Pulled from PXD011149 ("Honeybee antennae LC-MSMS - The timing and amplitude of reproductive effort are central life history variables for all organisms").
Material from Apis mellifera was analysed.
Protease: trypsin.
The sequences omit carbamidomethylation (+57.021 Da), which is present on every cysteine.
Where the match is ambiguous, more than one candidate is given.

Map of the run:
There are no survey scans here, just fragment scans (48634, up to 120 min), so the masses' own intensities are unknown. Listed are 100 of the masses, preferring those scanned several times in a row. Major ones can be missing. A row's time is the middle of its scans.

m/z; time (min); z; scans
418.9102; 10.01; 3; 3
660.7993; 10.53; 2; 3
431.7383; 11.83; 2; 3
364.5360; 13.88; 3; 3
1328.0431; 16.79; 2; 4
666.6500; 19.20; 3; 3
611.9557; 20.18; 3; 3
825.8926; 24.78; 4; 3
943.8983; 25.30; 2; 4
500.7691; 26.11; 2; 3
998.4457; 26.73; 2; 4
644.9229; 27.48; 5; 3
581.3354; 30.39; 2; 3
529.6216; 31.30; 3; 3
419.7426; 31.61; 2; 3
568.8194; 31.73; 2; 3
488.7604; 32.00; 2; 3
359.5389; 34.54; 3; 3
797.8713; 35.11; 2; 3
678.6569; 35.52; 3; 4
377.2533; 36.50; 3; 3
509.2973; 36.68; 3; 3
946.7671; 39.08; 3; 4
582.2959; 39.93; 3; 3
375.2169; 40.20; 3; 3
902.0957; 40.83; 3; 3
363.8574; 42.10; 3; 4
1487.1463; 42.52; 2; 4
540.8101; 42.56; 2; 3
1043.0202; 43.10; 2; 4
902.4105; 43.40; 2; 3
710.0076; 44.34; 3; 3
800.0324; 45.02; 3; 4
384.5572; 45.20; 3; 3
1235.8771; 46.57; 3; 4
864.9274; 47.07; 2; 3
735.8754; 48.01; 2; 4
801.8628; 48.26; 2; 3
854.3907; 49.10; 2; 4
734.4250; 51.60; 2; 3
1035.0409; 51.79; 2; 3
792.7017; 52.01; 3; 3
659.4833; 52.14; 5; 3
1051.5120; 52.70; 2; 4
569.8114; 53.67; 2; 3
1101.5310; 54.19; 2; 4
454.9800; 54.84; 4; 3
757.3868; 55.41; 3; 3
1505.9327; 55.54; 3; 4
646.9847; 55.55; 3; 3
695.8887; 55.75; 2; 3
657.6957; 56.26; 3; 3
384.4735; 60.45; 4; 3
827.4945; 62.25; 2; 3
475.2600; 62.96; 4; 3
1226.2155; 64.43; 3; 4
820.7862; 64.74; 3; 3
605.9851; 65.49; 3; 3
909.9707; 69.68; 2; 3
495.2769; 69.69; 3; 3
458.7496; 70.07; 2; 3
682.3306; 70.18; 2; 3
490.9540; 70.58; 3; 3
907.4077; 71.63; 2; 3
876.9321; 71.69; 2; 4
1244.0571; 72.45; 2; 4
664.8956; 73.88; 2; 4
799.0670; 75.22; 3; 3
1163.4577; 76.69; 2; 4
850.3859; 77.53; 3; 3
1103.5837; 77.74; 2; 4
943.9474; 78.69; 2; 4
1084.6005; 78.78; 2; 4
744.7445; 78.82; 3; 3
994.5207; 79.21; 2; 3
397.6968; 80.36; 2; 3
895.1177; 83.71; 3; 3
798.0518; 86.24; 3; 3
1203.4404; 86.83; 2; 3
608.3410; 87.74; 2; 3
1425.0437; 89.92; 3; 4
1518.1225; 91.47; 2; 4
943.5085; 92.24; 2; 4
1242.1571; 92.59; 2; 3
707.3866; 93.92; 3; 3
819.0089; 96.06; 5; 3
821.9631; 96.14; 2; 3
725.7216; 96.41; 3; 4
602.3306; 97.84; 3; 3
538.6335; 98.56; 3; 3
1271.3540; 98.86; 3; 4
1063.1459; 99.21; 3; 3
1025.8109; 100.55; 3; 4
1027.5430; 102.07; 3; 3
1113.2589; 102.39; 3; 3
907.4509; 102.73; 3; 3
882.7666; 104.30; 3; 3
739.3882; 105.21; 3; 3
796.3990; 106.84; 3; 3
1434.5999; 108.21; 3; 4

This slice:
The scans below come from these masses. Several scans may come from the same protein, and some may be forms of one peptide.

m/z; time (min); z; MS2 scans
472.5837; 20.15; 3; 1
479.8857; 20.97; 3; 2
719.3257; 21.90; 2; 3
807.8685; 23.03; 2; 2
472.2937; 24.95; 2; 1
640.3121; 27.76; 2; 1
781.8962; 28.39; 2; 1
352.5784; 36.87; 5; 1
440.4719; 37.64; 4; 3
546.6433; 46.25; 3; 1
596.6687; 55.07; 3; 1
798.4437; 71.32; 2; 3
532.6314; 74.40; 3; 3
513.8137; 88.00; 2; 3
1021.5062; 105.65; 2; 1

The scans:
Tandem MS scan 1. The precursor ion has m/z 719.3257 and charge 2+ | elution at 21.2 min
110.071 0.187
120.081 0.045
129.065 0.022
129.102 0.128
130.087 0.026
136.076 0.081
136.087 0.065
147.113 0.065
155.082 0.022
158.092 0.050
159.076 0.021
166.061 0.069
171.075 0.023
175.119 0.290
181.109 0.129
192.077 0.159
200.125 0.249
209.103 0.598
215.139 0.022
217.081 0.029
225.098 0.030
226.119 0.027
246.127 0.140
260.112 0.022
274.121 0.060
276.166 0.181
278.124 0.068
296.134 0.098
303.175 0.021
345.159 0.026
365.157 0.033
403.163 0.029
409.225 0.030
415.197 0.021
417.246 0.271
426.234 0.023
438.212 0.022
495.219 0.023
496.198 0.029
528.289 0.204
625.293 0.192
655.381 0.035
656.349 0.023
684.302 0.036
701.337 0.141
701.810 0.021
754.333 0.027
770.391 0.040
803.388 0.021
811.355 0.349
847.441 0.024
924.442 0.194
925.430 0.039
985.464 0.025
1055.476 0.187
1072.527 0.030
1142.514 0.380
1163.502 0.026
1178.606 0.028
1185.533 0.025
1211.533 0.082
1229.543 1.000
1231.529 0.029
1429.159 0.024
Peak labels:
y1 +R 175.119
y2 +T 276.166
y5 +GYE 625.293
y6 +E 754.333
y7 +G 811.355
y8 +L 924.442
y9 +M 1055.476
y10 +S 1142.514
y11 +S 1229.543
b2 +AH 209.103
b3 +S 296.134
b7 684.302
y1-17 158.092
y11-18 1211.533
b3-18 278.124
b4-18 365.157
b5-18 496.198
a2 181.109
int. HS 225.098
imm H 110.071
imm Y 136.076
Candidates, best first:
#1 AHSSMLGEGYETR [99%]
Source protein: Phosphoglycerate kinase (411576, A0A7M7R8E3)

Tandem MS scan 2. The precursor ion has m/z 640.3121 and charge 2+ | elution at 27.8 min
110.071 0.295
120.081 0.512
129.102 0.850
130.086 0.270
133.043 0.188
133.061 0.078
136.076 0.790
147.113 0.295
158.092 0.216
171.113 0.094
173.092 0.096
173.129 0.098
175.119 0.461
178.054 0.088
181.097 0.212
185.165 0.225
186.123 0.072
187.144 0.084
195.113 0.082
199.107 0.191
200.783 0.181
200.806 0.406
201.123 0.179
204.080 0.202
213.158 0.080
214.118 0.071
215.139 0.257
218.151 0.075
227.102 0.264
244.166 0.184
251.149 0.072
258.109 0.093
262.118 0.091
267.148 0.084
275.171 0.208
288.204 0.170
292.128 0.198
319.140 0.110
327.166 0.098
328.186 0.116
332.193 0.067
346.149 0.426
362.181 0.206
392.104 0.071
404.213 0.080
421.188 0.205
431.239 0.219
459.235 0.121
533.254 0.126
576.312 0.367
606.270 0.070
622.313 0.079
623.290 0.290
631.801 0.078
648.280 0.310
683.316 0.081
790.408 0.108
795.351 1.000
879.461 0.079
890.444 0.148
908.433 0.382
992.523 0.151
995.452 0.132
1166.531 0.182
Peak labels:
y1 +K 147.113
y2 +A 218.151
y3 +G 275.171
y4 +E 404.213
y5 +E 533.254
y6 +D 648.280
y7 +F 795.351
y8 +L 908.433
y9 +S 995.452
y11 +GN 1166.531
b2 +IG 171.113
y1-18 129.102
y1-17 130.086
y2-17 201.123
b3-18 267.148
parent-17^2 631.801
int. EGA 258.109
imm F 120.081
Candidates, best first:
#1 IGNSLFDEEGAK [99%]
Source protein: Phosphoglycerate kinase (411576, A0A7M7R8E3)
Likely interfering peptide: CACVDVPFGGAK, charge 2, m/z 640.79; its peaks: y4 332.193, b3 392.104, y6 576.312, y8 790.408

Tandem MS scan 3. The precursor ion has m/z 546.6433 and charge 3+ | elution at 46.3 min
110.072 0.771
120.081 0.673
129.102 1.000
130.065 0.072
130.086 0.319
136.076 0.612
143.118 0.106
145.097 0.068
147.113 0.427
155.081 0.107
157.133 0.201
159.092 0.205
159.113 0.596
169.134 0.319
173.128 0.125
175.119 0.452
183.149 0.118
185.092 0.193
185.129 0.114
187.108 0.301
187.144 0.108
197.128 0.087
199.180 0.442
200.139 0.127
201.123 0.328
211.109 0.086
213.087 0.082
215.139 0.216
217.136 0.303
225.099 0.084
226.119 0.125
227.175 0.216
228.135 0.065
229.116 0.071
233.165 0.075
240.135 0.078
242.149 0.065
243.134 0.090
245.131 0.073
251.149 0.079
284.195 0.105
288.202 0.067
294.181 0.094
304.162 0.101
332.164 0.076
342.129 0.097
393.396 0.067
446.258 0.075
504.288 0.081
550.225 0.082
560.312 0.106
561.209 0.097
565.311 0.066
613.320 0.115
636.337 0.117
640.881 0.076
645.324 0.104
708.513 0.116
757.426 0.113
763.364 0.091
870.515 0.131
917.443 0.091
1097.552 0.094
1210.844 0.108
Peak labels:
y1 +K 147.113
y7 757.426
y8 +L 870.515
y9^2 +H 504.288
y11^2 +MS 613.320
b2 +SV 187.108
y1-18 129.102
y1-17 130.086
a2 159.113
int. LMS 332.164
imm H 110.072
Candidates, best first:
#1 SVILMSHLGRPDGKK [90%]
Source protein: Phosphoglycerate kinase (411576, A0A7M7R8E3)

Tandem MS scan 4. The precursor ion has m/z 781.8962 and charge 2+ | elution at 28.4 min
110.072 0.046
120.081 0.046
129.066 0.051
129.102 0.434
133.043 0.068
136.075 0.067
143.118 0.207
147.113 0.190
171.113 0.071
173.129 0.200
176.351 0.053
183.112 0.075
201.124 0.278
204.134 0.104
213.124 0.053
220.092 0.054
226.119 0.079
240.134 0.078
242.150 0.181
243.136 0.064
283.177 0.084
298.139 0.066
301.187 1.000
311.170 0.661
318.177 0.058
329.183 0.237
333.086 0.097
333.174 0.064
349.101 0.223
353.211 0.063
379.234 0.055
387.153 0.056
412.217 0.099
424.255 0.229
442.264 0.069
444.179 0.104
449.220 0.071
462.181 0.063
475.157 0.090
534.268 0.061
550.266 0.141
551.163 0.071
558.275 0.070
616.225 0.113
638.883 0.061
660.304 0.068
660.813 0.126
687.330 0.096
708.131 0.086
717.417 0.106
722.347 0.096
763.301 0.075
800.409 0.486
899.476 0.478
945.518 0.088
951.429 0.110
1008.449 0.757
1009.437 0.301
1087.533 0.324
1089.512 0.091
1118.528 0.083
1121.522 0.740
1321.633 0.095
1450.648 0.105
Peak labels:
y1 +K 147.113
y4 +CAA 449.220
y5 +T 550.266
y7 +TA 722.347
y10 +GGD 951.429
y11 +G 1008.449
y12 +I 1121.522
y14 +SI 1321.633
b2 +GA 129.066
b3 +I 242.150
b4 +S 329.183
b5 +I 442.264
y1-18 129.102
y2-17 201.124
b4-18 311.170
b5-18 424.255
a4 301.187
imm C(cam) 133.043
Candidates, best first:
#1 GAISIIGGGDTATCAAK [99%]
Source protein: Phosphoglycerate kinase (411576, A0A7M7R8E3)

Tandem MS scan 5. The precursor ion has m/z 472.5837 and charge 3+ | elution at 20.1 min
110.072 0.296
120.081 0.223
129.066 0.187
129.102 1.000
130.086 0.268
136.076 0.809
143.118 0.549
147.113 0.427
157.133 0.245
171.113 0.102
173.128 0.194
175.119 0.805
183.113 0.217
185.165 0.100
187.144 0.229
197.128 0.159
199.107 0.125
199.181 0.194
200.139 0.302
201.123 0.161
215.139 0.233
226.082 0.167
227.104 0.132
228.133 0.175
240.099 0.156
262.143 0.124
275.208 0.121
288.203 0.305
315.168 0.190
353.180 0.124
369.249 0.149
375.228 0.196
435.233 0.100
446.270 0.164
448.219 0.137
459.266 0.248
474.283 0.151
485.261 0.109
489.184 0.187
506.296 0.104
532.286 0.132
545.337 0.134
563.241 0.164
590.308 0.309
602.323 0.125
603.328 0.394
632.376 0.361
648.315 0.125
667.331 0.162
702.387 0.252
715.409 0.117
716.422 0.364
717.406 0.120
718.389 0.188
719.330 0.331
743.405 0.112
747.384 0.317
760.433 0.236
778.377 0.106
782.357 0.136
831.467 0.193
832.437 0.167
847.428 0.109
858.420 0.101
Peak labels:
y1 +K 147.113
y2 +K 275.208
y5 +EDE 648.315
y6 +V 747.384
b2 +GL 171.113
y1-18 129.102
y1-17 130.086
y7-17 858.420
a2 143.118
Candidates, best first:
#1 GLEQLQVEDEKK [90%]
Source protein: Ran-specific GTPase-activating protein isoform X1 (412315, A0A7M7R5X1)

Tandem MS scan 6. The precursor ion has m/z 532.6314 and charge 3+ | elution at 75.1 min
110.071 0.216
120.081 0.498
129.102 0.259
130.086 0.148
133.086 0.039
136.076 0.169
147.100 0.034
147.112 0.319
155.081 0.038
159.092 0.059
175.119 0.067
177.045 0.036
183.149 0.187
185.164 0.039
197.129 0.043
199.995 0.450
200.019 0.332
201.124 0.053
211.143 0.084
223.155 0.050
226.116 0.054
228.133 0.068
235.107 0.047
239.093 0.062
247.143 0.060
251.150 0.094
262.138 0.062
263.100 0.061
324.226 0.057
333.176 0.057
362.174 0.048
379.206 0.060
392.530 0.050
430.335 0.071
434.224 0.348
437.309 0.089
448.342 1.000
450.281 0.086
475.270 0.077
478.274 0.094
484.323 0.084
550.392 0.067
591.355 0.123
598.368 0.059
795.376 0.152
Peak labels:
y1 +K 147.112
y2 +D 262.138
y3 +A 333.176
y4 +T 434.224
b2 +VQ 228.133
b4 +IH 478.274
b5 +L 591.355
y1-18 129.102
y1-17 130.086
a4 450.281
int. LPI 324.226
int. QIH 379.206
imm H 110.071
imm F 120.081
Candidates, best first:
#1 VQIHLPIDFVTADK [99%]
Source protein: Phosphoglycerate kinase (411576, A0A7M7R8E3)

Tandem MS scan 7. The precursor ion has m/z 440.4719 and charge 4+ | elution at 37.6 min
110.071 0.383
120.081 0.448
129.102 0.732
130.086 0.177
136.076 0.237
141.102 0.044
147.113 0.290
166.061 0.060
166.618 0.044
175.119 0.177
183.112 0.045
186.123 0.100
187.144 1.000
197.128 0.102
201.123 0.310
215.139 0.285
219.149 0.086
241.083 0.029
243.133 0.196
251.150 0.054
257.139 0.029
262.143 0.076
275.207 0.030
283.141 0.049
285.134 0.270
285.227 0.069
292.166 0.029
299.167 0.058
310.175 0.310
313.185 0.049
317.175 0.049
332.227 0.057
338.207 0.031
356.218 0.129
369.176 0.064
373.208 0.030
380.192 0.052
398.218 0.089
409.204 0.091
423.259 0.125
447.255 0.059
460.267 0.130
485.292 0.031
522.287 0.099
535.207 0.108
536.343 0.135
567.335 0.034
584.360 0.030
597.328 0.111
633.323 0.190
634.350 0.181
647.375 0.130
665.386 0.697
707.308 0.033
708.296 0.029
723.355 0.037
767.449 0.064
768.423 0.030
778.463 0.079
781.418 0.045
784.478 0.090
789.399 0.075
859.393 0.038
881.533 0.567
Peak labels:
y1 +K 147.113
y2 +K 275.207
y3 +G 332.227
y3^2 166.618
y4 +D 447.255
y6 +GE 633.323
b2 +FH 285.134
b3 +I 398.218
y1-18 129.102
y1-17 130.086
a2 257.139
int. HIE 380.192
imm H 110.071
imm F 120.081
Candidates, best first:
#1 FHIEEEGKGVGEDGKK [99%]
Source protein: Phosphoglycerate kinase (411576, A0A7M7R8E3)

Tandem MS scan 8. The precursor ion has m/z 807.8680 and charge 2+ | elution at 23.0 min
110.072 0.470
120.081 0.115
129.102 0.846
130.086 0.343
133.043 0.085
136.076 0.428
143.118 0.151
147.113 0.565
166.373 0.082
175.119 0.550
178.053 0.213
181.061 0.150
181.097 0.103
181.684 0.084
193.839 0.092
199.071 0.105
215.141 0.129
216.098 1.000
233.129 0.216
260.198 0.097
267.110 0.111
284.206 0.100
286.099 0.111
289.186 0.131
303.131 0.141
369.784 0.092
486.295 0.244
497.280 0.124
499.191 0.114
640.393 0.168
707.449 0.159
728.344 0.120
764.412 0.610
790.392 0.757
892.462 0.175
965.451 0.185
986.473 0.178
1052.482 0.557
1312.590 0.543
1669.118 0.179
Peak labels:
y1 +K 147.113
y2 +I 260.198
y4 +PE 486.295
y8 965.451
y9 +S 1052.482
y11 +PY 1312.590
b2 +SQ 216.098
b3 +S 303.131
y1-18 129.102
y1-17 130.086
b2-17 199.071
b3-17 286.099
imm Y 136.076
Candidates, best first:
#1 SQSPYSDYNSPEIK [99%]
Source protein: HBS1-like protein isoform X1 (LOC551269, A0A7M7IXE6)

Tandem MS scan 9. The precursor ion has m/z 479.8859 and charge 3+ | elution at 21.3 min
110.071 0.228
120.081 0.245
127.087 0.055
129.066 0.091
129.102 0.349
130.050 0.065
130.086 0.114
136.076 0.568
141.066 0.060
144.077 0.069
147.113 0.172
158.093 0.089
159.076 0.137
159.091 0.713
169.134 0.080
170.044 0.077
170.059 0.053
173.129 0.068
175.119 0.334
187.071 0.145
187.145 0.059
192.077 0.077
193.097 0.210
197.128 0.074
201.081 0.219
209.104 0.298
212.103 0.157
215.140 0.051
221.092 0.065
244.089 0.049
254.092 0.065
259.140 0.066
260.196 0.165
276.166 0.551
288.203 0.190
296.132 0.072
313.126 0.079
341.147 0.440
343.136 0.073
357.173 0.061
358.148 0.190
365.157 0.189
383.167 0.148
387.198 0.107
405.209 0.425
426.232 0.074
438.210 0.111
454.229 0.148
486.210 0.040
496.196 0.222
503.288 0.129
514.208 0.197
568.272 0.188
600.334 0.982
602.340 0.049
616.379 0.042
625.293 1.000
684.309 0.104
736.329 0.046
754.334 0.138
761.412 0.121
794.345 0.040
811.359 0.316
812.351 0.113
The same neutral mass as scan 1, in a different charge state and at about the same time. Shared peaks include that scan's b2, b3, b7, y1, y2, y5, y6 and y7.
Peak labels:
y1 +R 175.119
y2 +T 276.166
y3 +E 405.209
y4 +Y 568.272
y5 +G 625.293
y6 +E 754.334
y7 +G 811.359
b2 +AH 209.104
b3 +S 296.132
b4 +S 383.167
b5 +M 514.208
b7 +LG 684.309
y1-17 158.093
y2-17 259.140
y3-18 387.198
y6-18 736.329
b4-18 365.157
b5-18 496.196
a5 486.210
int. GE-28 159.076
int. GE 187.071
int. GY-28 193.097
int. GY 221.092
imm H 110.071
imm Y 136.076
Candidates, best first:
#1 AHSSMLGEGYETR [99%]
Source protein: Phosphoglycerate kinase (411576, A0A7M7R8E3)

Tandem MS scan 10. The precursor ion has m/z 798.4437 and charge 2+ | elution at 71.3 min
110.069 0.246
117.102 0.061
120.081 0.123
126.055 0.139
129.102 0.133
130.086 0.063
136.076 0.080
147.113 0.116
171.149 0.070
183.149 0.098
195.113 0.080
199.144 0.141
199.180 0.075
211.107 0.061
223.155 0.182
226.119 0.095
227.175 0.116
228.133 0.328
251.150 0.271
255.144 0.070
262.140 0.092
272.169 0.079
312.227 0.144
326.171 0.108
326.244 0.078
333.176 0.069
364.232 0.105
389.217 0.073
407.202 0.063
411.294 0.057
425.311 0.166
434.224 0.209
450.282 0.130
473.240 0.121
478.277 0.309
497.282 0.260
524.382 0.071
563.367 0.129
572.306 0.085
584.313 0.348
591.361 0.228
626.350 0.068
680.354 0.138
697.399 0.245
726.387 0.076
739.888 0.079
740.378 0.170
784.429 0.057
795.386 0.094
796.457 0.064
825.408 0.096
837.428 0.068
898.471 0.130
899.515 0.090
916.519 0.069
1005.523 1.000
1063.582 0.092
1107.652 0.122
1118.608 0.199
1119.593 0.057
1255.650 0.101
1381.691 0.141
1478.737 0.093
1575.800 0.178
The same neutral mass as scan 6, in a different charge state, but 4 min earlier. Recurring here: that scan's b2, b4, b5, y1, y2, y3 and y4.
Peak labels:
y1 +K 147.113
y2 +D 262.140
y3 +A 333.176
y4 +T 434.224
y6 +FV 680.354
y7 +D 795.386
y9 +PI 1005.523
y10 +L 1118.608
y11 +H 1255.650
b2 +VQ 228.133
b4 +IH 478.277
b5 +L 591.361
b8 +PID 916.519
b9 +F 1063.582
y1-18 129.102
y1-17 130.086
b2-17 211.107
a4 450.282
a5 563.367
int. IH-28 223.155
int. IH 251.150
int. PID 326.171
int. IHL 364.232
int. PIDF 473.240
int. PIDFV 572.306
imm H 110.069
imm F 120.081
Candidates, best first:
#1 VQIHLPIDFVTADK [99%]
Source protein: Phosphoglycerate kinase (411576, A0A7M7R8E3)

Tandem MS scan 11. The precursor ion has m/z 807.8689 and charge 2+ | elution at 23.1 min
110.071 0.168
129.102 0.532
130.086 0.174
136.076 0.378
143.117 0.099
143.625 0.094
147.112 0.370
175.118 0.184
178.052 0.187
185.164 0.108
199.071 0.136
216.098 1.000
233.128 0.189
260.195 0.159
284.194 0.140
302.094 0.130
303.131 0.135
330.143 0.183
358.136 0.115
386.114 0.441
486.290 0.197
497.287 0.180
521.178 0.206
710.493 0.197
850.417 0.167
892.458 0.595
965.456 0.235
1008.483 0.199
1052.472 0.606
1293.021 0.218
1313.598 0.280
The same precursor as scan 8 and at about the same time. Shared peaks include that scan's b2, b3, y1, y2, y4, y8 and y9.
Peak labels:
y1 +K 147.112
y2 +I 260.195
y4 +PE 486.290
y7 +YNS 850.417
y8 +D 965.456
y9 +S 1052.472
b2 +SQ 216.098
b3 +S 303.131
y1-18 129.102
y1-17 130.086
b2-17 199.071
imm Y 136.076
Candidates, best first:
#1 SQSPYSDYNSPEIK [99%]
Source protein: HBS1-like protein isoform X1 (LOC551269, A0A7M7IXE6)

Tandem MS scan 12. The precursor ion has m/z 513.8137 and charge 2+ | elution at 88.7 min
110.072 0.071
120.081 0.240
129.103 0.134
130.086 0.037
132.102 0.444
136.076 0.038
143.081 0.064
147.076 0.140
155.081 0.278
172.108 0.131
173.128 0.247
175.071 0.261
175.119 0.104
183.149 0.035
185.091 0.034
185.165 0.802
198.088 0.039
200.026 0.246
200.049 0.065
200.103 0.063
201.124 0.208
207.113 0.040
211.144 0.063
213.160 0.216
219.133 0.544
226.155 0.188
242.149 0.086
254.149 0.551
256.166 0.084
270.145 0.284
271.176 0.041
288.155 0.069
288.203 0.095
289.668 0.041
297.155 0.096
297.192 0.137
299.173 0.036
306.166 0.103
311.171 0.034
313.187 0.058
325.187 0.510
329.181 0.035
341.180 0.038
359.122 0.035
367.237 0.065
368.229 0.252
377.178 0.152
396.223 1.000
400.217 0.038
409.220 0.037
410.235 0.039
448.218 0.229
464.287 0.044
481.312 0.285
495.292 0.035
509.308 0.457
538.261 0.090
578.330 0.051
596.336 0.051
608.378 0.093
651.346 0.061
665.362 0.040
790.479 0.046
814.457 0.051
Peak labels:
y1 +L 132.102
y2 +S 219.133
y3 +S 306.166
y9 814.457
b2 +VL 213.160
b4 +PG 367.237
b7 +VAA 608.378
y2-18 201.124
y3-18 288.155
b9-18 790.479
a2 185.165
int. VAA 242.149
int. PGV 254.149
int. AAL 256.166
int. GVAA 299.173
int. PGVA 325.187
int. PGVAA 396.223
int. PGVAAL 509.308
Candidates, best first:
#1 VLPGVAALSSL [99%]
Source protein: Phosphoglycerate kinase (411576, A0A7M7R8E3)

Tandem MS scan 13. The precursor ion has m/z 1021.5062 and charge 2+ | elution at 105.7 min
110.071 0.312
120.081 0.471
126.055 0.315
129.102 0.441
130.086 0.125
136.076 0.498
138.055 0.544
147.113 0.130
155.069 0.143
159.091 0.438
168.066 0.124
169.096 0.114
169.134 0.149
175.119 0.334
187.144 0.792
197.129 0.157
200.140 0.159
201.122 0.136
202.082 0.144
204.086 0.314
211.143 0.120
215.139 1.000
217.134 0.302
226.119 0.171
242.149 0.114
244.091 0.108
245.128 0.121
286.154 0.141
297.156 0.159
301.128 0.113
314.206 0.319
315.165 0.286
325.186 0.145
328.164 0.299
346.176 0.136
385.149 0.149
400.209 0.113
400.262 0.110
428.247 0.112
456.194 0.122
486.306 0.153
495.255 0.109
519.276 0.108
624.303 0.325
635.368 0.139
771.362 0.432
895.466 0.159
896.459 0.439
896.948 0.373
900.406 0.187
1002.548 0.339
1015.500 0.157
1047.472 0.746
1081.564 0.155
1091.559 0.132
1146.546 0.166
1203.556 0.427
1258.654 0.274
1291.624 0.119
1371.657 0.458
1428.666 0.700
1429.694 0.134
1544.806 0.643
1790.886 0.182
Peak labels:
y1 +K 147.113
y4 +NFS 495.255
y5 +E 624.303
y6 +F 771.362
y7 +E 900.406
y8 +F 1047.472
y9 +V 1146.546
y10 +G 1203.556
y12 +PA 1371.657
y13 +G 1428.666
b2 +TI 215.139
b3 +V 314.206
b9 896.459
y1-18 129.102
y1-17 130.086
b2-18 197.129
a2 187.144
int. PA 169.096
int. GPA 226.119
int. EN 244.091
int. VW 286.154
int. WN 301.128
int. PAGV 325.186
imm F 120.081
imm W 159.091
Candidates, best first:
#1 TIVWNGPAGVFEFENFSK [99%]
Source protein: Phosphoglycerate kinase (411576, A0A7M7R8E3)

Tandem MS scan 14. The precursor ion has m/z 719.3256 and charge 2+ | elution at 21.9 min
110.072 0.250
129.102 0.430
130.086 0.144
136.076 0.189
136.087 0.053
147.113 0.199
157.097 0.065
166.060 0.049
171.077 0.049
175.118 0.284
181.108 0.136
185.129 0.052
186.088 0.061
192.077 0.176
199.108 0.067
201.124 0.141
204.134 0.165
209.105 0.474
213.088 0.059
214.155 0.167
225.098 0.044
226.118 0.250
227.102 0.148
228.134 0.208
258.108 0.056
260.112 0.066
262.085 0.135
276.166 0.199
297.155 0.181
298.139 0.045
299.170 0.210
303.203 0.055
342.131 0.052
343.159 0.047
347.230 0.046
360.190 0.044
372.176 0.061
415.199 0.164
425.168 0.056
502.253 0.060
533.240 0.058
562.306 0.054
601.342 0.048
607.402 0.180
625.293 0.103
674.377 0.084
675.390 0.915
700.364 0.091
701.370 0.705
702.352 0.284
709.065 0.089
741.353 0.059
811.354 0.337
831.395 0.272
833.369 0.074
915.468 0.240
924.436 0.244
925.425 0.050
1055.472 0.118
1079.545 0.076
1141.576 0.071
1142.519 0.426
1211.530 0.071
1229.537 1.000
The same precursor as scan 1. Shared peaks include that scan's y1, y2, y5, y7, y8, y9, y10 and y11.
Peak labels:
y1 +R 175.118
y2 +T 276.166
y5 +GYE 625.293
y7 +GE 811.354
y8 +L 924.436
y9 +M 1055.472
y10 +S 1142.519
y11 +S 1229.537
b2 +AH 209.105
y11-18 1211.530
a2 181.108
imm H 110.072
imm Y 136.076
Candidates, best first:
#1 AHSSMLGEGYETR [99%]
Source protein: Phosphoglycerate kinase (411576, A0A7M7R8E3)

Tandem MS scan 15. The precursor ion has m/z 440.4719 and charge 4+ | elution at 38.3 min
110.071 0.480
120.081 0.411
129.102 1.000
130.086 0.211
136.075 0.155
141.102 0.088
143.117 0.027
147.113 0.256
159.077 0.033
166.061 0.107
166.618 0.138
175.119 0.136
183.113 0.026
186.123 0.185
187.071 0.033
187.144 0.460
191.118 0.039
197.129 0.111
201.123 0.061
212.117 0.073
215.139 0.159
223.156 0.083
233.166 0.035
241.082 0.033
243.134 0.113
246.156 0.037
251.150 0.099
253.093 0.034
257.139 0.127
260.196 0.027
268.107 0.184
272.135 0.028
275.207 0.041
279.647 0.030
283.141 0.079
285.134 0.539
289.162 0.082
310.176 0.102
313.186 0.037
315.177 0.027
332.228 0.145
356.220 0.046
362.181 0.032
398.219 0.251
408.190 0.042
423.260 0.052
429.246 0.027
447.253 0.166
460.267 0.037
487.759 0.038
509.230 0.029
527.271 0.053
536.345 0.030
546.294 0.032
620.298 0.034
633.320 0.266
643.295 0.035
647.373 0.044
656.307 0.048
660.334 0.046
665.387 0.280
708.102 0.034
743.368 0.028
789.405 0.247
The same precursor as scan 7. Shared peaks include that scan's b2, b3, y1, y2, y3, y3^2, y4 and y6.
Peak labels:
y1 +K 147.113
y2 +K 275.207
y3 +G 332.228
y3^2 166.618
y4 +D 447.253
y6 +GE 633.320
y8 +GV 789.405
y10^2 +GK 487.759
b2 +FH 285.134
b3 +I 398.219
b5 +EE 656.307
y1-18 129.102
y1-17 130.086
y4-18 429.246
y5-18^2 279.647
a2 257.139
int. EG-28 159.077
int. GK 186.123
int. EG 187.071
int. IE-28 215.139
int. HI-28 223.156
int. IE 243.134
int. HI 251.150
imm H 110.071
imm F 120.081
Candidates, best first:
#1 FHIEEEGKGVGEDGKK [99%]
Source protein: Phosphoglycerate kinase (411576, A0A7M7R8E3)

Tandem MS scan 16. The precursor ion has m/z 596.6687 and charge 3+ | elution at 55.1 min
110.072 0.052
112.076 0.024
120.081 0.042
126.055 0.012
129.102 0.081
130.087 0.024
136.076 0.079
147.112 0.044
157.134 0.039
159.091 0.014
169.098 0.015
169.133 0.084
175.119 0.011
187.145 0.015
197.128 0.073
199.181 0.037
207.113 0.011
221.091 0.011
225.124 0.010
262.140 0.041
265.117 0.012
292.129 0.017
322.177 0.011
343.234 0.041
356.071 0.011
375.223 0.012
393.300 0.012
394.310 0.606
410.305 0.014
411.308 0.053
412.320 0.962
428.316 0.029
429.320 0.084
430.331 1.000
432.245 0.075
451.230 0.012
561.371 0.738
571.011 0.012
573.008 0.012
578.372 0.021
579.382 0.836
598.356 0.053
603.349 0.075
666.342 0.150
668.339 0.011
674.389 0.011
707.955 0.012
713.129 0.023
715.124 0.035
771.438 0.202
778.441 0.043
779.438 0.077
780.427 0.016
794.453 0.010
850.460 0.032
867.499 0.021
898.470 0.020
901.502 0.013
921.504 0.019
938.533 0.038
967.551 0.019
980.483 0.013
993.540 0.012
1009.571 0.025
Peak labels: none
Candidates, best first: unknown

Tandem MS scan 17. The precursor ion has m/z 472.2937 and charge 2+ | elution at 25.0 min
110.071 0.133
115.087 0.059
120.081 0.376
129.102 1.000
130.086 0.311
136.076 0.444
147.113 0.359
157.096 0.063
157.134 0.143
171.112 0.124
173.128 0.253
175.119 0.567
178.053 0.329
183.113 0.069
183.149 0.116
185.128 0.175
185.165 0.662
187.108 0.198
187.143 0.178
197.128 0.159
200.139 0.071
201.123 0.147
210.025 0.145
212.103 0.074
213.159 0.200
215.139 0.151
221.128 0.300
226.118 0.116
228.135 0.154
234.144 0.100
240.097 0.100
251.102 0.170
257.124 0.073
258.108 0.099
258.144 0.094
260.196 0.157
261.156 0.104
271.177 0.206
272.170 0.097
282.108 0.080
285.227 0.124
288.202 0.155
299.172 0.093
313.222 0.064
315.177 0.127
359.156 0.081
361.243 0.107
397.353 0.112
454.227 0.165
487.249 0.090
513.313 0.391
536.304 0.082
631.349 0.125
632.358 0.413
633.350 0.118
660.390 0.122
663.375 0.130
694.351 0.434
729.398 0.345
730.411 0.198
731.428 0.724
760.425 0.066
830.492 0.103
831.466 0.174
Peak labels:
y1 +K 147.113
y2 +I 260.196
y3 +T 361.243
y6 +ALD 660.390
y7 +A 731.428
y8 +V 830.492
b2 +IV 213.159
y1-18 129.102
y1-17 130.086
a2 185.165
Candidates, best first:
#1 IVAALDTIK [99%]
Source protein: Phosphoglycerate kinase (411576, A0A7M7R8E3)

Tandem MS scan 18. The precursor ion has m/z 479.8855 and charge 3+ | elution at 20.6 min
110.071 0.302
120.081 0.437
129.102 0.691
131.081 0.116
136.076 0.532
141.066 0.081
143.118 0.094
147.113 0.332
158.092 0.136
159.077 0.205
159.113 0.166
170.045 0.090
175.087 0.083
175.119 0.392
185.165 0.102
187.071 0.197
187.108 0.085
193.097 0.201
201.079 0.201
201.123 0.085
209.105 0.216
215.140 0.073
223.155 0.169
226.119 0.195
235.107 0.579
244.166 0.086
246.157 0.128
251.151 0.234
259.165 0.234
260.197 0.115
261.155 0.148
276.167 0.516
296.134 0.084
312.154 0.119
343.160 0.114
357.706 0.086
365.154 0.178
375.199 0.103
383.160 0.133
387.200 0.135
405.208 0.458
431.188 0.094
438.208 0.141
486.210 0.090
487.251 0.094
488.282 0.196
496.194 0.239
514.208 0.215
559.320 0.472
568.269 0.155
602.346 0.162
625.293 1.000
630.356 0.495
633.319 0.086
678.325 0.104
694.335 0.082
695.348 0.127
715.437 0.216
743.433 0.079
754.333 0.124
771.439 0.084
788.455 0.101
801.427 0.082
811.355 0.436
Same precursor as scan 9. The peaks in common include scan 9's b5, y1, y2, y3, y4, y5, y6 and y7.
Peak labels:
y1 +R 175.119
y2 +T 276.167
y3 +E 405.208
y4 +Y 568.269
y5 +G 625.293
y6 +E 754.333
y7 +G 811.355
b2 +AH 209.105
b3 +S 296.134
b4 +S 383.160
b5 +M 514.208
y1-17 158.092
y3-18 387.200
b4-18 365.154
b5-18 496.194
a5 486.210
imm H 110.071
imm Y 136.076
Candidates, best first:
#1 AHSSMLGEGYETR [99%]
Source protein: Phosphoglycerate kinase (411576, A0A7M7R8E3)

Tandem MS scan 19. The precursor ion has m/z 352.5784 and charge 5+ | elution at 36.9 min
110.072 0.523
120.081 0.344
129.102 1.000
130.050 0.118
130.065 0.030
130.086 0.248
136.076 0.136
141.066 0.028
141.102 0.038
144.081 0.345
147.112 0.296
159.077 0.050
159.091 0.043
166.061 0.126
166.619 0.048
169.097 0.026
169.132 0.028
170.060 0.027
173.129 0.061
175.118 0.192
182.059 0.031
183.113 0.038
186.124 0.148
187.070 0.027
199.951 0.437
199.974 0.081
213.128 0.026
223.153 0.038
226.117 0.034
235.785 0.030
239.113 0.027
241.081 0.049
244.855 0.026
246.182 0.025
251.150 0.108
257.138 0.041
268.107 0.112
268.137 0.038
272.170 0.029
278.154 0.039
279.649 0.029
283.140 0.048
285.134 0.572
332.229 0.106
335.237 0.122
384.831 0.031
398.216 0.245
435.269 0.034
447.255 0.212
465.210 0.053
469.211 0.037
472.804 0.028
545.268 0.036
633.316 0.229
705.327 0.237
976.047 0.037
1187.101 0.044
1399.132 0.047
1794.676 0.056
The same neutral mass as scan 7, at another charge. Recurring here: that scan's b2, b3, y1, y3, y3^2, y4 and y6.
Peak labels:
y1 +K 147.112
y3 +GK 332.229
y3^2 166.619
y4 +D 447.255
y6 +GE 633.316
b2 +FH 285.134
b3 +I 398.216
y1-18 129.102
y1-17 130.086
y5-18^2 279.649
a2 257.138
int. EG-28 159.077
int. GK 186.124
int. EG 187.070
int. HI-28 223.153
int. HI 251.150
imm H 110.072
imm F 120.081
Candidates, best first:
#1 FHIEEEGKGVGEDGKK [90%]
Source protein: Phosphoglycerate kinase (411576, A0A7M7R8E3)

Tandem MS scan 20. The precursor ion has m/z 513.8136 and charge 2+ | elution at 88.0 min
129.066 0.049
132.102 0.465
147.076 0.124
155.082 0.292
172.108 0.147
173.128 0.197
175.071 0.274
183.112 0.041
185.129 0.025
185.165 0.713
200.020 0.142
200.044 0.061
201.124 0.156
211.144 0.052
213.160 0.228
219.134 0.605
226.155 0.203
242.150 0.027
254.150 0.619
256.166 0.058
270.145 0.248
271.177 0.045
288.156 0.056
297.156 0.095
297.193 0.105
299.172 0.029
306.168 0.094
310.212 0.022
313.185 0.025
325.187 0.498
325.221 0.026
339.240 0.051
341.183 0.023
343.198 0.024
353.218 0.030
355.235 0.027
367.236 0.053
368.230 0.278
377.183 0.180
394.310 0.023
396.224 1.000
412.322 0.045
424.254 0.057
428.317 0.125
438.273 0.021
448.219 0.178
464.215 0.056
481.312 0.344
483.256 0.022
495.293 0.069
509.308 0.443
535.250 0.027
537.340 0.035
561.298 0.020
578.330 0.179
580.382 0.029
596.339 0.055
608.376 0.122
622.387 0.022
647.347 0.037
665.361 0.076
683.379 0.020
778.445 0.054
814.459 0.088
Same precursor as scan 12. Shared peaks include scan 12's b2, b4, b7, y1, y2, y3 and y9.
Peak labels:
y1 +L 132.102
y2 +S 219.134
y3 +S 306.168
y9 814.459
b2 +VL 213.160
b3 +P 310.212
b4 +G 367.236
b6 +VA 537.340
b7 +A 608.376
y2-18 201.124
y3-18 288.156
a2 185.165
a4 339.240
a7 580.382
int. VAA 242.150
int. PGV 254.150
int. AAL 256.166
int. GVAA 299.172
int. PGVA 325.187
int. AALS 343.198
int. VAAL 355.235
int. PGVAA 396.224
int. PGVAAL 509.308
Candidates, best first:
#1 VLPGVAALSSL [99%]
Source protein: Phosphoglycerate kinase (411576, A0A7M7R8E3)

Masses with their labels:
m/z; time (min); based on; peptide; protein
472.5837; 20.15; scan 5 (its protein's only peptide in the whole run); GLEQLQVEDEKK; Ran-specific GTPase-activating protein isoform X1 (A0A7M7R5X1) (rests on one peptide)
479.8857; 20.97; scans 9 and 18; AHSSMLGEGYETR; Phosphoglycerate kinase (A0A7M7R8E3)
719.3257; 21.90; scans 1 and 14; AHSSMLGEGYETR; Phosphoglycerate kinase (A0A7M7R8E3)
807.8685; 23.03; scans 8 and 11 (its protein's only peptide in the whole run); SQSPYSDYNSPEIK; HBS1-like protein isoform X1 (A0A7M7IXE6) (rests on one peptide)
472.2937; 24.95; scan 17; IVAALDTIK; Phosphoglycerate kinase (A0A7M7R8E3)
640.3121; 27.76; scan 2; IGNSLFDEEGAK; Phosphoglycerate kinase (A0A7M7R8E3)
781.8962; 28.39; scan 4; GAISIIGGGDTATCAAK; Phosphoglycerate kinase (A0A7M7R8E3)
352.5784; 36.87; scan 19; FHIEEEGKGVGEDGKK; Phosphoglycerate kinase (A0A7M7R8E3)
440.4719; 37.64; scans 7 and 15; FHIEEEGKGVGEDGKK; Phosphoglycerate kinase (A0A7M7R8E3)
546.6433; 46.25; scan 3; SVILMSHLGRPDGKK; Phosphoglycerate kinase (A0A7M7R8E3)
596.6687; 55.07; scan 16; unassigned; -
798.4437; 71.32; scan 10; VQIHLPIDFVTADK; Phosphoglycerate kinase (A0A7M7R8E3)
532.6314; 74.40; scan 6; VQIHLPIDFVTADK; Phosphoglycerate kinase (A0A7M7R8E3)
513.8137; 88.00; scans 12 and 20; VLPGVAALSSL; Phosphoglycerate kinase (A0A7M7R8E3)
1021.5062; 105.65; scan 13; TIVWNGPAGVFEFENFSK; Phosphoglycerate kinase (A0A7M7R8E3)

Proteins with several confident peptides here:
- Scans 1, 2, 3, 4, 6, 7, 9, 10, 12, 13, 14, 15, 17, 18, 19 and 20: 9 peptides of Phosphoglycerate kinase (411576, A0A7M7R8E3). These scans cover residues 39-47, 56-70, 122-137, 170-182, 251-262, 276-289, 331-348, 364-380 and 405-415 of its 415 residues.